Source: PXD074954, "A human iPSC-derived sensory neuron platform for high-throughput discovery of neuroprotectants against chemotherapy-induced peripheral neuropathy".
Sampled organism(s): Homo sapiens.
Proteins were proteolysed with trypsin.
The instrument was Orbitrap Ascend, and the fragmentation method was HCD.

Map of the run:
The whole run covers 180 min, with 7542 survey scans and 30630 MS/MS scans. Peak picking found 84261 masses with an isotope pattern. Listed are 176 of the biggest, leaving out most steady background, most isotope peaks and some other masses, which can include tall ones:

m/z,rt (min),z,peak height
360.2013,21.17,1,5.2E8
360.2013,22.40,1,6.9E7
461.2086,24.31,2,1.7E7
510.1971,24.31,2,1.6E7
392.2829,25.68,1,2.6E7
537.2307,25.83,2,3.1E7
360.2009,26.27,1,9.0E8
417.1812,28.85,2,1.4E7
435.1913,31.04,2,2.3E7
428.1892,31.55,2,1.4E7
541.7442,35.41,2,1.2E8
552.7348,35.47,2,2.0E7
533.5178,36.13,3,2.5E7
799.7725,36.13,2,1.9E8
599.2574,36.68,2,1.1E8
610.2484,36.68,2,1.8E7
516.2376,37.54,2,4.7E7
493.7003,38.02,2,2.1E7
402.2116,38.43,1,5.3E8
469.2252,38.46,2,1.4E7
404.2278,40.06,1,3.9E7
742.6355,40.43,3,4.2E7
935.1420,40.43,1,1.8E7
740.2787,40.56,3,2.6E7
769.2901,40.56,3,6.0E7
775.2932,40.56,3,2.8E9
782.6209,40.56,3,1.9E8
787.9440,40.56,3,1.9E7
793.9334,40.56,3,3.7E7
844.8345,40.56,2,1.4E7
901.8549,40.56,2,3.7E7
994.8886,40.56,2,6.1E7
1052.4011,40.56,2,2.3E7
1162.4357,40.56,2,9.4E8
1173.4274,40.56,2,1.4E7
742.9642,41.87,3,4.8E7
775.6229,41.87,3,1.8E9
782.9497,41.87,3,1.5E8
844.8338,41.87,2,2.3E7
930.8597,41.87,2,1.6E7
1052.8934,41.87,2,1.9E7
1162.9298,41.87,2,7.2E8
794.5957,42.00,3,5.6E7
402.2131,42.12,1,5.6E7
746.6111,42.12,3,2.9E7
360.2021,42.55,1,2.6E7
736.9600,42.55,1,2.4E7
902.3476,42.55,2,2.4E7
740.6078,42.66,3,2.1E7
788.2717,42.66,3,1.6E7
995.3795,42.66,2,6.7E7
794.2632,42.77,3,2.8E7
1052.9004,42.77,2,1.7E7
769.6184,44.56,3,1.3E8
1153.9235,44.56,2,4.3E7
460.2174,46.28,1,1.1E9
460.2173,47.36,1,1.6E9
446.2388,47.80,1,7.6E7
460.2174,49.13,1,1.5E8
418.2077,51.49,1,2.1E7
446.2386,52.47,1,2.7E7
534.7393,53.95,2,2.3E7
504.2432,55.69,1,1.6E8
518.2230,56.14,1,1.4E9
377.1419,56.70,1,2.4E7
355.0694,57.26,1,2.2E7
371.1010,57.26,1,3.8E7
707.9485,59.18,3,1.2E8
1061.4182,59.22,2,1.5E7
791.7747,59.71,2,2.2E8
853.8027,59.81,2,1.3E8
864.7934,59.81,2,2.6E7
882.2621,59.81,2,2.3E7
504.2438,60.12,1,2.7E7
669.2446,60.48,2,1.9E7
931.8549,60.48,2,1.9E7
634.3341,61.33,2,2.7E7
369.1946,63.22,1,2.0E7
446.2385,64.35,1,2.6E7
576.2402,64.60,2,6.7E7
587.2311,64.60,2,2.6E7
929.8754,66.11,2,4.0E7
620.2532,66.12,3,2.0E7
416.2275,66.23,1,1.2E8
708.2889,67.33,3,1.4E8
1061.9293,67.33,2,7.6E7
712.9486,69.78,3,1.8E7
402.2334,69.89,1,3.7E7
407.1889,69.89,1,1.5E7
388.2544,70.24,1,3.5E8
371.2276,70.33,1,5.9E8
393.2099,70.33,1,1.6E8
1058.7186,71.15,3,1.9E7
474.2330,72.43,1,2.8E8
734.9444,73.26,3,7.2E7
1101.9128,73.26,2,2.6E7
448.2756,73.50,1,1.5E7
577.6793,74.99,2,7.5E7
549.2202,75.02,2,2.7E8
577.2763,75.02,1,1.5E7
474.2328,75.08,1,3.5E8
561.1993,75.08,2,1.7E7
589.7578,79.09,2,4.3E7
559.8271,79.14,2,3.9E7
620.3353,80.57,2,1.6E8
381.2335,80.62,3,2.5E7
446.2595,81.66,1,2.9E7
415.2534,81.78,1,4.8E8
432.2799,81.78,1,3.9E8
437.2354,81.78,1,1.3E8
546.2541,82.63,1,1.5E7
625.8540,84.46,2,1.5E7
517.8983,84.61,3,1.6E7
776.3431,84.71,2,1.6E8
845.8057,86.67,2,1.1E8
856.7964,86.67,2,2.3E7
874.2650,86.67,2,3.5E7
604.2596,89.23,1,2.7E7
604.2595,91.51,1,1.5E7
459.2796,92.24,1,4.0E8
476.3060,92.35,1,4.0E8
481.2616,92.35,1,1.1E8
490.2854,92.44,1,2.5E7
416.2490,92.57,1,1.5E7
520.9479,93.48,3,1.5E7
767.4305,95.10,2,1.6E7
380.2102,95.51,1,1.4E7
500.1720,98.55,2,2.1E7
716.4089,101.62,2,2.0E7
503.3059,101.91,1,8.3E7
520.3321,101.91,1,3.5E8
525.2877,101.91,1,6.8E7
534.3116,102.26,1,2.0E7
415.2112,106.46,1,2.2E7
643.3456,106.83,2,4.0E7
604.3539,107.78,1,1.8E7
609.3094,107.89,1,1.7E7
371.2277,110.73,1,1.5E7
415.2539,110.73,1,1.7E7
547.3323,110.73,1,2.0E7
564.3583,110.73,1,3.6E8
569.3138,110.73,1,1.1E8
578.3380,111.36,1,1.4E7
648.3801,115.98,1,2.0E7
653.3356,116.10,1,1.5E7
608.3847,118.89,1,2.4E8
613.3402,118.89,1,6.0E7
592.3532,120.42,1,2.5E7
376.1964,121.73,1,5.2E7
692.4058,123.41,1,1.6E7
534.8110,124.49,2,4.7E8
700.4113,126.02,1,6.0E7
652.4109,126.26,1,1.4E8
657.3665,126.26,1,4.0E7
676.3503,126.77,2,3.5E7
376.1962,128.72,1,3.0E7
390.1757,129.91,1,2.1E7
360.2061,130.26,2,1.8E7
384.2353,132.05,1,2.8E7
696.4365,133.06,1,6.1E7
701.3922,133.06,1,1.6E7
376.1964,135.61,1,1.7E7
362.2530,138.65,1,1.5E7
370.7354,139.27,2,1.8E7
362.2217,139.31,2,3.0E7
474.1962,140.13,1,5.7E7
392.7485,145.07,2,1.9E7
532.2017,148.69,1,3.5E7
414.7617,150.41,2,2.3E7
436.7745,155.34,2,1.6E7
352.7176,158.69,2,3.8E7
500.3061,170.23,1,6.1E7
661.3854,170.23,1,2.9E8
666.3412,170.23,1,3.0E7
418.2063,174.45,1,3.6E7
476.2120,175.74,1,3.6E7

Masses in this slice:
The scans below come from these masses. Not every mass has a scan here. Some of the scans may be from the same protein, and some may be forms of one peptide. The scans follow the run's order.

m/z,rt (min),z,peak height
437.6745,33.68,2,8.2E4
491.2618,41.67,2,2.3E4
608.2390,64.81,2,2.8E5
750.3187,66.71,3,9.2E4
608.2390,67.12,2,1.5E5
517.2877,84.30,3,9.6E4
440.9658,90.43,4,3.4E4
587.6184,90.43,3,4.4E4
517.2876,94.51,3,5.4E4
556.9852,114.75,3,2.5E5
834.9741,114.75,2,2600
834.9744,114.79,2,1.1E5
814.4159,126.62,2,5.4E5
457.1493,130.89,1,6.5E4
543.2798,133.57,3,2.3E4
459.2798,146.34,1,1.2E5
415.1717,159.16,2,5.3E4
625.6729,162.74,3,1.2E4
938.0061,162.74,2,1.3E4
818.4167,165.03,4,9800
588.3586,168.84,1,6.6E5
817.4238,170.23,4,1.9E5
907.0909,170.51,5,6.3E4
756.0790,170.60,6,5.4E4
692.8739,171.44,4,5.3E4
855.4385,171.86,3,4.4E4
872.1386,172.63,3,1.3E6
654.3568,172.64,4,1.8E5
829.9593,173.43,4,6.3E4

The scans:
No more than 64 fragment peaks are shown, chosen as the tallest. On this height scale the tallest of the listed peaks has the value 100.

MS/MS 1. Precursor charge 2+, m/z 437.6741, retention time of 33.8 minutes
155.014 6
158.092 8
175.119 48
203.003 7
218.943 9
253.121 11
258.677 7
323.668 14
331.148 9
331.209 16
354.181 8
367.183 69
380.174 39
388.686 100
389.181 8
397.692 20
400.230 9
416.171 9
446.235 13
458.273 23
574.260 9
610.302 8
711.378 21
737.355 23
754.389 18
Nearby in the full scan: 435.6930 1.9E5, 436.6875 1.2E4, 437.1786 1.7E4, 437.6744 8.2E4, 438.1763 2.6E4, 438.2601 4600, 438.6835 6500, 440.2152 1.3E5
Putative peptide: no confident match

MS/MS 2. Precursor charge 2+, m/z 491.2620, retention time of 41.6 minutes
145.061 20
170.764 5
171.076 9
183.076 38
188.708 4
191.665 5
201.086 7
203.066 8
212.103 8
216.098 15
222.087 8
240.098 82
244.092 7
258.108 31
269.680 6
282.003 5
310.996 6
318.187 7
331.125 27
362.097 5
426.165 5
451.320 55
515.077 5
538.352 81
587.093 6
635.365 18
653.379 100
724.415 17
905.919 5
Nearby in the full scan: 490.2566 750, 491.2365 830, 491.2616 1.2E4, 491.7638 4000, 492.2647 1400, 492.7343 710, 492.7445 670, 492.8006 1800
Putative peptide: (ac)-ASGADSK(tmtpro) 90%
Annotation: 145.061 SG internal; 183.076 b2-H2O; 201.086 b2; 203.066 DS internal; 216.098 SGA internal; 240.098 b3-H2O; 244.092 GAD internal; 258.108 b3; 331.125 SGAD internal; 426.165 b5-H2O; 451.320 y1; 538.352 y2; 635.365 y3-H2O; 653.379 y3; 724.415 y4

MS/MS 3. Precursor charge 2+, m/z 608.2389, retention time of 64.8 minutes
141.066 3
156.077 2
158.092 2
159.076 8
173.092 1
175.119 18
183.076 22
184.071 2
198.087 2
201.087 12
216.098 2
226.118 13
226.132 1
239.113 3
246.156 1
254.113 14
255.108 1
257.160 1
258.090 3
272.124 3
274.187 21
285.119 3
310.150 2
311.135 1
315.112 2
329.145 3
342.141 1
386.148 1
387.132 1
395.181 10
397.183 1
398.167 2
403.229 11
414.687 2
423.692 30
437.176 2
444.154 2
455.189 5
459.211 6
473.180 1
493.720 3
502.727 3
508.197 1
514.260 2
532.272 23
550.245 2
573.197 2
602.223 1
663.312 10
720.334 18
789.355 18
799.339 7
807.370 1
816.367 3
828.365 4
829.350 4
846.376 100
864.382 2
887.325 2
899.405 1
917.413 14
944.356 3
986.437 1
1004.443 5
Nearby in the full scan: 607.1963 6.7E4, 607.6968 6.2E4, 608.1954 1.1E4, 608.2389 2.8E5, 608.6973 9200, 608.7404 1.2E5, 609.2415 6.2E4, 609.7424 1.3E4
Putative peptide: (ac)-ASAGS(ph)GMEEVR 99%
Annotation: 141.066 SA-H2O internal; 158.092 y1-NH3; 159.076 SA internal; 173.092 a2; 175.119 y1; 183.076 b2-H2O; 198.087 SAG-H2O internal; 201.087 b2; 216.098 SAG internal; 254.113 b3-H2O; 257.160 y2-NH3; 272.124 b3; 274.187 y2; 311.135 b4-H2O; 329.145 b4; 395.181 y7-H3PO4++; 398.167 b5-H3PO4; 403.229 y3; 423.692 y8-H3PO4++; 455.189 b6-H3PO4; 459.211 y9-H3PO4++; 502.727 y10-H3PO4++; 508.197 y9++; 514.260 y4-H2O; 532.272 y4; 663.312 y5; 720.334 y6; 789.355 y7-H3PO4; 846.376 y8-H3PO4; 887.325 y7; 917.413 y9-H3PO4; 944.356 y8; 1004.443 y10-H3PO4

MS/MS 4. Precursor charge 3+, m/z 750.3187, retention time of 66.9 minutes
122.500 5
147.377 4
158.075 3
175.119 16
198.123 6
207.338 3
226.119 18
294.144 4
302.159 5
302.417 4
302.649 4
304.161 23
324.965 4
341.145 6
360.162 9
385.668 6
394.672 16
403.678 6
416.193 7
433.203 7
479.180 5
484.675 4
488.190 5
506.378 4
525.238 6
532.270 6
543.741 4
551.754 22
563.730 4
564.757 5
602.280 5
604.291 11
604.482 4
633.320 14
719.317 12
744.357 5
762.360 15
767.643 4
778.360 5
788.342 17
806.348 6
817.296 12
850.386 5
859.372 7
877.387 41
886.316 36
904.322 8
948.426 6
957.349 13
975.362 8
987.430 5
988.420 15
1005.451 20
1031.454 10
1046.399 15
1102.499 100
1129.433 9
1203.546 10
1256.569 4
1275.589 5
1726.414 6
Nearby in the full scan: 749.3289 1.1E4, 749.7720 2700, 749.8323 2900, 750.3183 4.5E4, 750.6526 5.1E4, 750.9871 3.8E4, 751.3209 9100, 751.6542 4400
Putative peptide: (tmtpro)-DS(ph)DDSAATPQDETVEER 99%
Annotation: 175.119 y1; 198.123 PQ-CO internal; 226.119 PQ internal; 304.161 y2; 341.145 PQD internal; 433.203 y3; 532.270 y4; 551.754 y9++; 602.280 y10++; 604.291 b3-H3PO4; 633.320 y5; 719.317 b4-H3PO4; 744.357 y6-H2O; 762.360 y6; 806.348 b5-H3PO4; 817.296 b4; 859.372 y7-H2O; 877.387 y7; 886.316 b5-H2O; 904.322 b5; 948.426 b7-H3PO4; 957.349 b6-H2O; 975.362 b6; 987.430 y8-H2O; 988.420 y8-NH3; 1005.451 y8; 1046.399 b7; 1102.499 y9; 1129.433 b8-H2O; 1203.546 y10; 1256.569 y11-H2O

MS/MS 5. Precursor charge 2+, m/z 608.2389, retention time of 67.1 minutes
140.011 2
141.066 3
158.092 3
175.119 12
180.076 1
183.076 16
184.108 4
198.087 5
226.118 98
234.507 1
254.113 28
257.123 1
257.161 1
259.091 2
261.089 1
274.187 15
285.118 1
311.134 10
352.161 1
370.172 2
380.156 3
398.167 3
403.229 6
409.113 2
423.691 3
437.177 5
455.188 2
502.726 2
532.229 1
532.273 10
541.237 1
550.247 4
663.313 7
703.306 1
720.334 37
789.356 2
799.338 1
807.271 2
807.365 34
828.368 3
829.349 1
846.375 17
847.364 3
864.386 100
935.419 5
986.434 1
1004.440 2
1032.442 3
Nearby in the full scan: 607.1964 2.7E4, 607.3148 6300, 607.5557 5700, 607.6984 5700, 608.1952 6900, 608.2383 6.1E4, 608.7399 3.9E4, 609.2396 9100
The same precursor as scan 3, but 2 min later. A modification may sit on another residue here, which would move the fragments between the two sites. Shared peaks include that scan's y1, y2, y3, y4, y5 and y6.
Putative peptide: (ac)-AS(ph)AGSGMEEVR 99%
Annotation: 158.092 y1-NH3; 175.119 y1; 183.076 b2-H3PO4; 254.113 b3-H3PO4; 257.161 y2-NH3; 259.091 EE internal; 261.089 ME internal; 274.187 y2; 311.134 b4-H3PO4; 352.161 y6-NH3++; 398.167 b5-H3PO4; 403.229 y3; 409.113 b4; 423.691 y8-H2O++; 455.188 b6-H3PO4; 502.726 y10-H3PO4++; 532.273 y4; 663.313 y5; 703.306 y6-NH3; 720.334 y6; 789.356 y7-H2O; 807.365 y7; 846.375 y8-H2O; 847.364 y8-NH3; 864.386 y8; 935.419 y9; 1004.440 y10-H3PO4

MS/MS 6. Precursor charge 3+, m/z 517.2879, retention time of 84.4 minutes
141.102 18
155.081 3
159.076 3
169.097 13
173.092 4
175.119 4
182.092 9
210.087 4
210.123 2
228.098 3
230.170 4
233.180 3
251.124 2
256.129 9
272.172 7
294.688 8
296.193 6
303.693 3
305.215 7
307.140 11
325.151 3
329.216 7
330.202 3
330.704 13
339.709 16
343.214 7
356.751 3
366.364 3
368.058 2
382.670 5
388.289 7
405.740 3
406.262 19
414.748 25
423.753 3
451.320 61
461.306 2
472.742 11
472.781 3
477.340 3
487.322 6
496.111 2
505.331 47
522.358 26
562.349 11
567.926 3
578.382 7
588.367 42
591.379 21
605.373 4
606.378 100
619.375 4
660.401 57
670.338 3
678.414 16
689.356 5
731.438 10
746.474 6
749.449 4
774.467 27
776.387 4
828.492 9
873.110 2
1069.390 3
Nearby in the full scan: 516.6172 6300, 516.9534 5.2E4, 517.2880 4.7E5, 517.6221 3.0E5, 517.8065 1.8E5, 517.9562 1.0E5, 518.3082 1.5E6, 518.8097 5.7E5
Putative peptide: (tmtpro)-TVTPASS(ph)AK(tmtpro) 99%
Annotation: 141.102 PA-CO internal; 159.076 AS internal; 169.097 PA internal; 256.129 PAS internal; 296.193 y3-H3PO4++; 305.215 cleaved tag; 339.709 y4-H3PO4++; 406.262 b1; 423.753 y6-H3PO4++; 451.320 y1; 472.742 y6++; 477.340 a2; 487.322 b2-H2O; 505.331 b2; 522.358 y2; 578.382 a3; 588.367 b3-H2O; 591.379 y3-H3PO4; 606.378 b3; 678.414 y4-H3PO4; 689.356 y3; 746.474 a5; 749.449 y5-H3PO4; 774.467 b5; 776.387 y4

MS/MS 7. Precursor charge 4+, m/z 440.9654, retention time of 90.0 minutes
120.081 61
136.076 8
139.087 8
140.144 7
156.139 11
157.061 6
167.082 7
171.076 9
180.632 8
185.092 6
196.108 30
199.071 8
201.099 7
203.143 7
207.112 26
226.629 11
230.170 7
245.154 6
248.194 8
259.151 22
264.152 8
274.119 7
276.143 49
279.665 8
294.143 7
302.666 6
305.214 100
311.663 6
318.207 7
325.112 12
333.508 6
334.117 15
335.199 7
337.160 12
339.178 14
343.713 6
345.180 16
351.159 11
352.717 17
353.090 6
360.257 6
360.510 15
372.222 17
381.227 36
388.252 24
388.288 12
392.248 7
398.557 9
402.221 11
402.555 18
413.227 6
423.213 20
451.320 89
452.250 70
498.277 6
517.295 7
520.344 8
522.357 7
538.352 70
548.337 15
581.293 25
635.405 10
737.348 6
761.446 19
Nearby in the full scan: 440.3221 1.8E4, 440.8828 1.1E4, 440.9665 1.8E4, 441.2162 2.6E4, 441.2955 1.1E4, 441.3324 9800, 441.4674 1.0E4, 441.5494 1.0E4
Putative peptide: (tmtpro)-M(ox)ESSFGS(ph)PSK(tmtpro) 98%
Annotation: 120.081 immonium F; 305.214 cleaved tag; 318.207 y3++; 352.717 y4-H3PO4++; 381.227 y5-H3PO4++; 451.320 y1; 452.250 b1; 498.277 y7-H3PO4++; 517.295 b2-CH4SO; 520.344 y2-H2O; 538.352 y2; 581.293 b2; 635.405 y3; 737.348 b4-H2O; 761.446 y5-H3PO4

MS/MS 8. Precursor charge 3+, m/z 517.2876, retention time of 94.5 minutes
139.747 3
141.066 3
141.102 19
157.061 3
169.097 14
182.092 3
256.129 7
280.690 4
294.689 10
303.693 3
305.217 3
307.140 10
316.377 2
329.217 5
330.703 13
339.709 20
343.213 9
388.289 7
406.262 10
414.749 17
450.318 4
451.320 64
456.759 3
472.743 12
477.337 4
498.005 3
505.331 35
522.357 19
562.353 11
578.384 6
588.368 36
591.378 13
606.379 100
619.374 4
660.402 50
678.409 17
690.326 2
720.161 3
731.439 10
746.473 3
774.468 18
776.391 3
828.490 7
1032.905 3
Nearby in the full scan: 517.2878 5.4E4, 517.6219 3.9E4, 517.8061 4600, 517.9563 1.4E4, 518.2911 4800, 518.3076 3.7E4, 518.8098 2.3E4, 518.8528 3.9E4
The same precursor as scan 6, but 10 min later. The peaks in common include scan 6's b1, b2, b3, b5, y1, y2, y4 and y6++.
Putative peptide: (tmtpro)-TVTPASS(ph)AK(tmtpro) 95%
Annotation: 141.102 PA-CO internal; 169.097 PA internal; 256.129 PAS internal; 305.217 cleaved tag; 339.709 y4-H3PO4++; 406.262 b1; 451.320 y1; 472.743 y6++; 477.337 a2; 505.331 b2; 522.357 y2; 578.384 a3; 588.368 b3-H2O; 591.378 y3-H3PO4; 606.379 b3; 678.409 y4-H3PO4; 746.473 a5; 774.468 b5; 776.391 y4

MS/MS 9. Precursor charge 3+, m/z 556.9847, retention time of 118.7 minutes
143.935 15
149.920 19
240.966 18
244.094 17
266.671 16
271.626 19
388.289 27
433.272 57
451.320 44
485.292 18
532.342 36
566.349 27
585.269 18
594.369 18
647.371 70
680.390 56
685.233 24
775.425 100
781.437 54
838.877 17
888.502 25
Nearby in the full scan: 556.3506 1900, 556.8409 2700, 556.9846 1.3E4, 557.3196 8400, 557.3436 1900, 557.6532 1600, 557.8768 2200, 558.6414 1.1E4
Putative peptide: (tmtpro)-QVDQLTNDK(tmtpro) 99%
Annotation: 244.094 DQ internal; 433.272 b1; 451.320 y1; 532.342 b2; 566.349 y2; 647.371 b3; 680.390 y3; 775.425 b4; 781.437 y4; 888.502 b5

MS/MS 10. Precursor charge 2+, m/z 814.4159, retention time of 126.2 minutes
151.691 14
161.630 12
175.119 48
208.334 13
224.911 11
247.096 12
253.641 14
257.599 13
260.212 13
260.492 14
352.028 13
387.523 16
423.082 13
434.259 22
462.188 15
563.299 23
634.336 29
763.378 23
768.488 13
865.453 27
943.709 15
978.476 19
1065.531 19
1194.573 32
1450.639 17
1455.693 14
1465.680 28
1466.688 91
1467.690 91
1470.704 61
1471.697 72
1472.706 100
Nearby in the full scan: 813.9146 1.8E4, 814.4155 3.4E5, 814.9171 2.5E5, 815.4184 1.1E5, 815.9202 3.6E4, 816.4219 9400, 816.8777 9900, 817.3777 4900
Putative peptide: (tmtpro)-EEAENTLQSFR 99%
Annotation: 175.119 y1; 434.259 b1; 563.299 b2; 634.336 b3; 763.378 b4; 865.453 y7; 978.476 b6; 1065.531 y9; 1194.573 y10

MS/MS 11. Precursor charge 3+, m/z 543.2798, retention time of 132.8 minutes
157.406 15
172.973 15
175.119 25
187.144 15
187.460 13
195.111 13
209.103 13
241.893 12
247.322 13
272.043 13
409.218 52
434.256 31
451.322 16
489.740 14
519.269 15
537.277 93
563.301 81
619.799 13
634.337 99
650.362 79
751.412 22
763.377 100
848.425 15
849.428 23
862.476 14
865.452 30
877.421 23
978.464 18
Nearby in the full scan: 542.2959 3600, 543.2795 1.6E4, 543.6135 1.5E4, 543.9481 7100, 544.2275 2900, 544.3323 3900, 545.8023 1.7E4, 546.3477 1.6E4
The same neutral mass as scan 10, in a different charge state, but 7 min later. Recurring here: scan 10's b1, b2, b3, b4, b6, y1 and y7.
Putative peptide: (tmtpro)-EEAENTLQSFR 99%
Annotation: 175.119 y1; 409.218 y3; 434.256 b1; 519.269 y4-H2O; 537.277 y4; 563.301 b2; 634.337 b3; 650.362 y5; 751.412 y6; 763.377 b4; 848.425 y7-NH3; 849.428 a5; 865.452 y7; 877.421 b5; 978.464 b6

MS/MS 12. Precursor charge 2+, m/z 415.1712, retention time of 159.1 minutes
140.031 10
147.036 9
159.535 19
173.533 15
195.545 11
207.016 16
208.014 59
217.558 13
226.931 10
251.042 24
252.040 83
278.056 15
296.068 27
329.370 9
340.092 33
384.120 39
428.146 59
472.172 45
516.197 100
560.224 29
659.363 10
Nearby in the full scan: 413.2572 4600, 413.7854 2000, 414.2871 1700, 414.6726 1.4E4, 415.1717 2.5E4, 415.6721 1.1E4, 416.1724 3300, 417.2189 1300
Putative peptide: no reliable match

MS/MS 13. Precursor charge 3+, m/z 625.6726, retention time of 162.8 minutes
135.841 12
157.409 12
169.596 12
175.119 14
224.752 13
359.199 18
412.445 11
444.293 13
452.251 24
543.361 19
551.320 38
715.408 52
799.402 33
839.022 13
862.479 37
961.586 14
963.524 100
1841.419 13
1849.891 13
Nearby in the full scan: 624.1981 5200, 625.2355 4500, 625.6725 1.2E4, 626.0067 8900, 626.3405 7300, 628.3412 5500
Putative peptide: (tmtpro)-M(ox)VM(ox)TLTFGDVVAVR 99%
Annotation: 175.119 y1; 444.293 y4; 452.251 b1; 543.361 y5; 551.320 b2; 715.408 y7; 799.402 b4; 862.479 y8; 963.524 y9

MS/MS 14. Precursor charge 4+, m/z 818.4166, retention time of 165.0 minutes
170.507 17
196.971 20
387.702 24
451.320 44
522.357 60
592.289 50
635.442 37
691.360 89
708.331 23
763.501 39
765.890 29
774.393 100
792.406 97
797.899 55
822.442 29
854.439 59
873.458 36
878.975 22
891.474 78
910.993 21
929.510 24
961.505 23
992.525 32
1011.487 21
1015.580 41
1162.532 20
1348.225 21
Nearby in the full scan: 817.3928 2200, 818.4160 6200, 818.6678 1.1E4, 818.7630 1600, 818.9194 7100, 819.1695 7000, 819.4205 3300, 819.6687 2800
Putative peptide: (tmtpro)-DGDVTVTNDGATILSMM(ox)DVDHQIAK(tmtpro) 55%; (tmtpro)-DGDVTVTNDGATILSM(ox)MDVDHQIAK(tmtpro) 40%
The fragments leave the site open.
Annotation for the leading candidate: 451.320 y1; 522.357 y2; 592.289 b3; 635.442 y3; 691.360 b4; 763.501 y4; 774.393 b5-H2O; 792.406 b5; 797.899 y11++; 822.442 y12-CH4SO++; 854.439 y12++; 873.458 b6-H2O; 891.474 b6; 929.510 y14-CH4SO++; 961.505 y14++; 992.525 b7; 1015.580 y6

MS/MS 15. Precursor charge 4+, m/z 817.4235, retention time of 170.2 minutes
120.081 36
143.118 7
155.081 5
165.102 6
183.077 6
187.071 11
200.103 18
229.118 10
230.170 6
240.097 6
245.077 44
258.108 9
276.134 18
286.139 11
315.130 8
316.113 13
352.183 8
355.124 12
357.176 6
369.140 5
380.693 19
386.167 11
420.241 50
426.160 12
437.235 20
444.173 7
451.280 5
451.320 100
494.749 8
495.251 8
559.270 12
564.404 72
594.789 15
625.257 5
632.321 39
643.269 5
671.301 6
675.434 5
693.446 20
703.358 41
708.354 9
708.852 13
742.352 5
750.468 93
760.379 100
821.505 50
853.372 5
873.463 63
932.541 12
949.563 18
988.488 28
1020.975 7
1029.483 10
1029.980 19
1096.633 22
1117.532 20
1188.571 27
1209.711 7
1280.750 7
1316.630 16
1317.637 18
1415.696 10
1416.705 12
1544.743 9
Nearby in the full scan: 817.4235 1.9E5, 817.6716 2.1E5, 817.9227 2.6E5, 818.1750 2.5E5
Putative peptide: (tmtpro)-DPDAGIDEAQVEQDAQALFQAGELK(tmtpro) 99%
Annotation: 120.081 immonium F; 187.071 DA internal; 200.103 AQ internal; 229.118 ID internal; 240.097 EQ-H2O internal; 245.077 DE internal; 258.108 EQ internal; 276.134 FQ internal; 286.139 GID internal; 315.130 QDA internal; 316.113 DEA internal; 357.176 QVE internal; 386.167 DAQA internal; 420.241 b1; 444.173 DEAQ internal; 451.320 y1; 564.404 y2; 632.321 b3; 675.434 y3-H2O; 693.446 y3; 703.358 b4; 750.468 y4; 760.379 b5; 821.505 y5; 873.463 b6; 932.541 y6-NH3; 949.563 y6; 988.488 b7; 1096.633 y7; 1117.532 b8; 1188.571 b9; 1209.711 y8; 1280.750 y9; 1316.630 b10; 1317.637 b10 isotope; 1415.696 b11; 1416.705 b11 isotope; 1544.743 b12

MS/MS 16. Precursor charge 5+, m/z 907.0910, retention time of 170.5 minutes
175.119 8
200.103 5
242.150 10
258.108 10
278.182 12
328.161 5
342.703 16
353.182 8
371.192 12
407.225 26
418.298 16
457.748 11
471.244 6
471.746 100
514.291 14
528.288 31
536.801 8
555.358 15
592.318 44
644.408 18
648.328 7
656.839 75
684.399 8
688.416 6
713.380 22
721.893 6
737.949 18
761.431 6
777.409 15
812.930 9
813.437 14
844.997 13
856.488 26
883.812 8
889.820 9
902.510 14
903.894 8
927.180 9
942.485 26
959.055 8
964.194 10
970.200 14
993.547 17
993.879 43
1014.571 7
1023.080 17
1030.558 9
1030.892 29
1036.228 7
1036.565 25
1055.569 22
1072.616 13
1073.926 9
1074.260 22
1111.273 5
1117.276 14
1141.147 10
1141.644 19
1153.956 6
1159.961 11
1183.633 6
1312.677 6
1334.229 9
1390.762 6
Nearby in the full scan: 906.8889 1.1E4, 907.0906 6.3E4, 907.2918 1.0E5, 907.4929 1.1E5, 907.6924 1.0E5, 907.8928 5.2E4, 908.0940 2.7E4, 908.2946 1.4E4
Putative peptide: (tmtpro)-LHEEEIQELQAQIQEQHVQIDVDVSK(tmtpro)PDLTAALR 99%
Annotation: 175.119 y1; 200.103 QA internal; 242.150 IQ internal; 258.108 QE internal; 278.182 b2++; 328.161 QAQ internal; 342.703 b3++; 353.182 EIQ-H2O internal; 371.192 EIQ internal; 407.225 b4++; 418.298 b1; 471.746 b5++; 528.288 b6++; 555.358 b2; 592.318 b7++; 644.408 y6; 648.328 b8-NH3++; 656.839 b8++; 684.399 b3; 688.416 y10++; 713.380 b9++; 737.949 y11++; 777.409 b10++; 812.930 b11++; 813.437 b4; 844.997 y13++; 856.488 y8; 902.510 y14++; 927.180 y22+++; 942.485 b5; 959.055 y15++; 993.547 y24+++; 993.879 y24+++ isotope; 1014.571 y16-NH3++; 1023.080 y16++; 1036.228 y25+++; 1055.569 b6; 1072.616 y17++; 1073.926 y26+++; 1074.260 y26+++ isotope; 1141.147 y18++; 1141.644 y18++ isotope; 1183.633 b7; 1312.677 b8

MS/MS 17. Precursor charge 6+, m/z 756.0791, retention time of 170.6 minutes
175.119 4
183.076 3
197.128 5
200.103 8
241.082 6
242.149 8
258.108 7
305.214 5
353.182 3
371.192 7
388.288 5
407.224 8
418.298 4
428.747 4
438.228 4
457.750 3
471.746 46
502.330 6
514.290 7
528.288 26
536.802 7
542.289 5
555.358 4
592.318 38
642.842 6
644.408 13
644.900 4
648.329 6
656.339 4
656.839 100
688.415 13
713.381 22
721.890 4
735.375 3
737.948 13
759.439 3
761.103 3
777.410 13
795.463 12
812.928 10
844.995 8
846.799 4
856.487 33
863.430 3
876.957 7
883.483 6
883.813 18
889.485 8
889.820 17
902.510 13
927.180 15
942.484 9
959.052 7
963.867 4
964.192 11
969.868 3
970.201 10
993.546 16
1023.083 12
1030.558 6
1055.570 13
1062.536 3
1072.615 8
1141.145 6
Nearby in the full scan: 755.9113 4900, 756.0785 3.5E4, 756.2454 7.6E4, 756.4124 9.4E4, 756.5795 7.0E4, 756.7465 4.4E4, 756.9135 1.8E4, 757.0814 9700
Same neutral mass as scan 16, at another charge and at about the same time. The peaks in common include scan 16's y13++, y14++, y15++, y16++, y17++, y18++, y22+++ and y24+++.
Putative peptide: (tmtpro)-LHEEEIQELQAQIQEQHVQIDVDVSK(tmtpro)PDLTAALR 99%
Annotation: 175.119 y1; 200.103 QA internal; 242.149 IQ internal; 258.108 QE internal; 305.214 cleaved tag; 353.182 EIQ-H2O internal; 371.192 EIQ internal; 407.224 b4++; 418.298 b1; 428.747 y8++; 471.746 b5++; 528.288 b6++; 555.358 b2; 592.318 b7++; 644.408 y6; 644.900 y9++; 648.329 b8-NH3++; 656.839 b8++; 688.415 y10++; 713.381 b9++; 737.948 y11++; 759.439 y7; 761.103 y18+++; 777.410 b10++; 795.463 y12++; 812.928 b11++; 844.995 y13++; 846.799 y20+++; 856.487 y8; 876.957 b12++; 889.485 y21+++; 889.820 y21+++ isotope; 902.510 y14++; 927.180 y22+++; 942.484 b5; 959.052 y15++; 969.868 y23+++; 970.201 y23+++ isotope; 993.546 y24+++; 1023.083 y16++; 1055.570 b6; 1072.615 y17++; 1141.145 y18++

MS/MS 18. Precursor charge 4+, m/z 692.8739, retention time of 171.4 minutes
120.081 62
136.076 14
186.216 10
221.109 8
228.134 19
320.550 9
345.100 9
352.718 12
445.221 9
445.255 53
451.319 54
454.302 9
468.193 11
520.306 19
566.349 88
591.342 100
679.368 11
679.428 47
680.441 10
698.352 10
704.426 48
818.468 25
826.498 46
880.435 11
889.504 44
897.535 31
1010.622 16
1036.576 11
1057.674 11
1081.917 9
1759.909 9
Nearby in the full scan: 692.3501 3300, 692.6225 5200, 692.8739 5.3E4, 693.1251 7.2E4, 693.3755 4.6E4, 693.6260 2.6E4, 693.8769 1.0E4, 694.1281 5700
Putative peptide: (tmtpro)-SQALNAFGSGDYTAAIAFLDK(tmtpro) 99%
Annotation: 120.081 immonium F; 136.076 immonium Y; 228.134 LN internal; 451.319 y1; 520.306 b2; 566.349 y2; 591.342 b3; 679.428 y3; 704.426 b4; 818.468 b5; 826.498 y4; 889.504 b6; 897.535 y5; 1010.622 y6; 1036.576 b7

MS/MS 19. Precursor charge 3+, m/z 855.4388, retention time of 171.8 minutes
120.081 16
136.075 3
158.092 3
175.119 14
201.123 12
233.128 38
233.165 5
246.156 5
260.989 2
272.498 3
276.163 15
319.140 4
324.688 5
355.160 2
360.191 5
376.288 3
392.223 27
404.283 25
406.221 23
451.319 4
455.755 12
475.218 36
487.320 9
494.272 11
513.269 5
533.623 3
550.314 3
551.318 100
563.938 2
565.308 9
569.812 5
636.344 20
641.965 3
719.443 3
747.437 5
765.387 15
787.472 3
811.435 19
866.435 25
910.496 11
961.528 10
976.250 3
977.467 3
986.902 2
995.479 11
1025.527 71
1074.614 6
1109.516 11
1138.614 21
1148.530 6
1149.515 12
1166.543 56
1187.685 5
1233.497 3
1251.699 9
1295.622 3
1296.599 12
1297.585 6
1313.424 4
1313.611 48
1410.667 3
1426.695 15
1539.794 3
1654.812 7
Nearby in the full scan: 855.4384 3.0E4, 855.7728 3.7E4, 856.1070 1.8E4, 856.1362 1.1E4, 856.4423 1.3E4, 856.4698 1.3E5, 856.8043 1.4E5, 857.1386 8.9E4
Putative peptide: (tmtpro)-VM(ox)PYVDILFGNETEAATFAR 99%
Annotation: 120.081 immonium F; 136.075 immonium Y; 158.092 y1-NH3; 175.119 y1; 246.156 y2; 319.140 FGN internal; 360.191 PYV internal; 376.288 a1; 404.283 b1; 475.218 PYVD internal; 487.320 b2-CH4SO; 494.272 y4; 551.318 b2; 565.308 y5; 636.344 y6; 747.437 b4-CH4SO; 765.387 y7; 811.435 b4; 866.435 y8; 910.496 b5; 961.528 b6-CH4SO; 977.467 y9-H2O; 995.479 y9; 1025.527 b6; 1074.614 b7-CH4SO; 1109.516 y10; 1138.614 b7; 1148.530 y11-H2O; 1149.515 y11-NH3; 1166.543 y11; 1251.699 b8; 1313.611 y12; 1426.695 y13; 1539.794 y14; 1654.812 y15

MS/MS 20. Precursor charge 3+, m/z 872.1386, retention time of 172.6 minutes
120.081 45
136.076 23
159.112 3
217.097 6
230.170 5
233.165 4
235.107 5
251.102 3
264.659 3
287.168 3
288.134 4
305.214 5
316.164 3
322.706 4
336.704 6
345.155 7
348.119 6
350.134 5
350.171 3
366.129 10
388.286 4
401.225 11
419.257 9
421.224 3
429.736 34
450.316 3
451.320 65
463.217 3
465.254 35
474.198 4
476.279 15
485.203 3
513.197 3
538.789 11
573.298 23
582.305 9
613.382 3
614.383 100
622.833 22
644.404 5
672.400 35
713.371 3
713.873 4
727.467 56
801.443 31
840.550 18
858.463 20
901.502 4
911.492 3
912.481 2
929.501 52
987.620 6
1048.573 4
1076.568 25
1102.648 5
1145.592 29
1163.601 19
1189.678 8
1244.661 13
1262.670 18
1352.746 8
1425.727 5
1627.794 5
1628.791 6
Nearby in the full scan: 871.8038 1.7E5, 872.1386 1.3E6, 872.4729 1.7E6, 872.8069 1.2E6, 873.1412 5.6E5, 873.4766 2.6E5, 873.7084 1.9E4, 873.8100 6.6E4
Putative peptide: (tmtpro)-NGPVEGAFSVYSDFLLYK(tmtpro) 99%
Annotation: 120.081 immonium F; 136.076 immonium Y; 217.097 FS-H2O internal; 235.107 FS internal; 251.102 YS internal; 305.214 cleaved tag; 348.119 YSD-H2O internal; 350.134 SDF internal; 350.171 SVY internal; 366.129 YSD internal; 419.257 b1; 451.320 y1; 463.217 SDFL internal; 476.279 b2; 513.197 YSDF internal; 614.383 y2; 644.404 a4; 672.400 b4; 727.467 y3; 801.443 b5; 840.550 y4; 858.463 b6; 901.502 a7; 911.492 b7-H2O; 912.481 b7-NH3; 929.501 b7; 987.620 y5; 1048.573 a8; 1076.568 b8; 1102.648 y6; 1145.592 b9-H2O; 1163.601 b9; 1189.678 y7; 1244.661 b10-H2O; 1262.670 b10; 1352.746 y8; 1425.727 b11; 1627.794 b13; 1628.791 b13 isotope

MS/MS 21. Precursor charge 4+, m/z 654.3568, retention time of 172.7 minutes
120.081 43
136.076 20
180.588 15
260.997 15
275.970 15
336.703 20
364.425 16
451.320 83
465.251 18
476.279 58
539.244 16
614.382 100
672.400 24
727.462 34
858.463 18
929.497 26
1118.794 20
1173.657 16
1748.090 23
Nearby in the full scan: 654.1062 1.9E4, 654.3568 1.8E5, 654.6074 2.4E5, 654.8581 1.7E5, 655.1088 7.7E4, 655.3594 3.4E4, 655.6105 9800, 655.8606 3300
The same neutral mass as scan 20, at another charge and at about the same time. Shared peaks include scan 20's b2, b4, b6, b7, y1, y2 and y3.
Putative peptide: (tmtpro)-NGPVEGAFSVYSDFLLYK(tmtpro) 90%
Annotation: 120.081 immonium F; 136.076 immonium Y; 451.320 y1; 476.279 b2; 614.382 y2; 672.400 b4; 727.462 y3; 858.463 b6; 929.497 b7

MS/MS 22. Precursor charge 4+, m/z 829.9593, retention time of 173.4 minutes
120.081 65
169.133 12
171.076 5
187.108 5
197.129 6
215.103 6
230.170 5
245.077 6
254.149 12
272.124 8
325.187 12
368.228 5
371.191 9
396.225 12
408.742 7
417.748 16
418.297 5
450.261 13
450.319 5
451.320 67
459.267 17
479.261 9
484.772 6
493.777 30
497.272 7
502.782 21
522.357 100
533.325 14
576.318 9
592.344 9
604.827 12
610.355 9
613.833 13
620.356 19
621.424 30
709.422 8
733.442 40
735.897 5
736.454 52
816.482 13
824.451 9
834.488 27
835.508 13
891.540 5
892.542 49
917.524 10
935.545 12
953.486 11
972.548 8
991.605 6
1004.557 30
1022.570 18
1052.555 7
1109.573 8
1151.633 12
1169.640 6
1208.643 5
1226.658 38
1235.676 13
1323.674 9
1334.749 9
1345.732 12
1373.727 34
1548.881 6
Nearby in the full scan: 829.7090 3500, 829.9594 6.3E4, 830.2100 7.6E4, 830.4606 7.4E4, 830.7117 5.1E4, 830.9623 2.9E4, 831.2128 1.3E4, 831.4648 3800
Putative peptide: (tmtpro)-LDSLTTSFGFPVGAATLVDEVGVDVAK(tmtpro) 99%
Annotation: 120.081 immonium F; 169.133 PV-CO internal; 187.108 VD-CO internal; 197.129 PV internal; 215.103 VD internal; 245.077 DE internal; 254.149 PVG internal; 272.124 GVD internal; 325.187 PVGA internal; 371.191 VGVD internal; 396.225 PVGAA internal; 418.297 b1; 451.320 y1; 497.272 PVGAAT internal; 522.357 y2; 533.325 b2; 620.356 b3; 621.424 y3; 733.442 b4; 736.454 y4; 816.482 b5-H2O; 834.488 b5; 892.542 y6; 917.524 b6-H2O; 935.545 b6; 972.548 y17++; 991.605 y7; 1004.557 b7-H2O; 1022.570 b7; 1151.633 b8-H2O; 1169.640 b8; 1208.643 b9-H2O; 1226.658 b9; 1235.676 y9; 1334.749 y10; 1345.732 a10; 1373.727 b10; 1548.881 y12

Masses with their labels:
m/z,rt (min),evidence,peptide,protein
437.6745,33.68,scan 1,unlabelled,-
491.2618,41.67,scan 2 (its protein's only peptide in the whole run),(ac)-ASGADSK(tmtpro),ANKRD11 (or a close relative) (rests on one peptide)
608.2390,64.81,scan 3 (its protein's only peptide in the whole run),(ac)-ASAGS(ph)GMEEVR,TMEM47 (rests on one peptide)
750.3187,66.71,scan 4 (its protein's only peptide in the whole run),(tmtpro)-DS(ph)DDSAATPQDETVEER,TRIO (rests on one peptide)
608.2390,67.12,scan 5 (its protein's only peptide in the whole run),(ac)-AS(ph)AGSGMEEVR,TMEM47 (rests on one peptide)
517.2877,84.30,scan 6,(tmtpro)-TVTPASS(ph)AK(tmtpro),DPYSL2
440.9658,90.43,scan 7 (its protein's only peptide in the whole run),(tmtpro)-M(ox)ESSFGS(ph)PSK(tmtpro),ATF7IP (rests on one peptide)
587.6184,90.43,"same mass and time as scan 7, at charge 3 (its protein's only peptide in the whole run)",(tmtpro)-M(ox)ESSFGS(ph)PSK(tmtpro),ATF7IP (rests on one peptide)
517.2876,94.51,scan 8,(tmtpro)-TVTPASS(ph)AK(tmtpro),DPYSL2
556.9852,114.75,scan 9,(tmtpro)-QVDQLTNDK(tmtpro),VIM
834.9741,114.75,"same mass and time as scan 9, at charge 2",(tmtpro)-QVDQLTNDK(tmtpro),VIM
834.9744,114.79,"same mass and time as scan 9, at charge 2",(tmtpro)-QVDQLTNDK(tmtpro),VIM
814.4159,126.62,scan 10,(tmtpro)-EEAENTLQSFR,VIM
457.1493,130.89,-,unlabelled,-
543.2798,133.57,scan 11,(tmtpro)-EEAENTLQSFR,VIM
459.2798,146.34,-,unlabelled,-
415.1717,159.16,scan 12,unlabelled,-
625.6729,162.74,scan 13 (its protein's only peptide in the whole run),(tmtpro)-M(ox)VM(ox)TLTFGDVVAVR,FABP7 (rests on one peptide)
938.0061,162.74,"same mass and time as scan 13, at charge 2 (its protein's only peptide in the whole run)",(tmtpro)-M(ox)VM(ox)TLTFGDVVAVR,FABP7 (rests on one peptide)
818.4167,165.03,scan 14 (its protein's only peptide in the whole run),(tmtpro)-DGDVTVTNDGATILSMM(ox)DVDHQIAK(tmtpro) (site uncertain),CCT5 (rests on one peptide)
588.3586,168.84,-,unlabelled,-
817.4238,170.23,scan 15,(tmtpro)-DPDAGIDEAQVEQDAQALFQAGELK(tmtpro),ANXA5
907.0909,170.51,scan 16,(tmtpro)-LHEEEIQELQAQIQEQHVQIDVDVSK(tmtpro)PDLTAALR,VIM
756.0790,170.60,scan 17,(tmtpro)-LHEEEIQELQAQIQEQHVQIDVDVSK(tmtpro)PDLTAALR,VIM
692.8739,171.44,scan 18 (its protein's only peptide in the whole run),(tmtpro)-SQALNAFGSGDYTAAIAFLDK(tmtpro),DNAJC3 (rests on one peptide)
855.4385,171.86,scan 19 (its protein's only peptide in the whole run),(tmtpro)-VM(ox)PYVDILFGNETEAATFAR,ADK (rests on one peptide)
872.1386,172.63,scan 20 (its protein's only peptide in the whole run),(tmtpro)-NGPVEGAFSVYSDFLLYK(tmtpro),CTSB (rests on one peptide)
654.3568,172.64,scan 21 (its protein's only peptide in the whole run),(tmtpro)-NGPVEGAFSVYSDFLLYK(tmtpro),CTSB (rests on one peptide)
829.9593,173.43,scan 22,(tmtpro)-LDSLTTSFGFPVGAATLVDEVGVDVAK(tmtpro),HADHA

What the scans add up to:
- Scans 9, 10, 11, 16 and 17: 3 peptides of Vimentin (VIM, P08670). These scans cover residues 160-168, 197-207 and 237-270 of its 466 residues.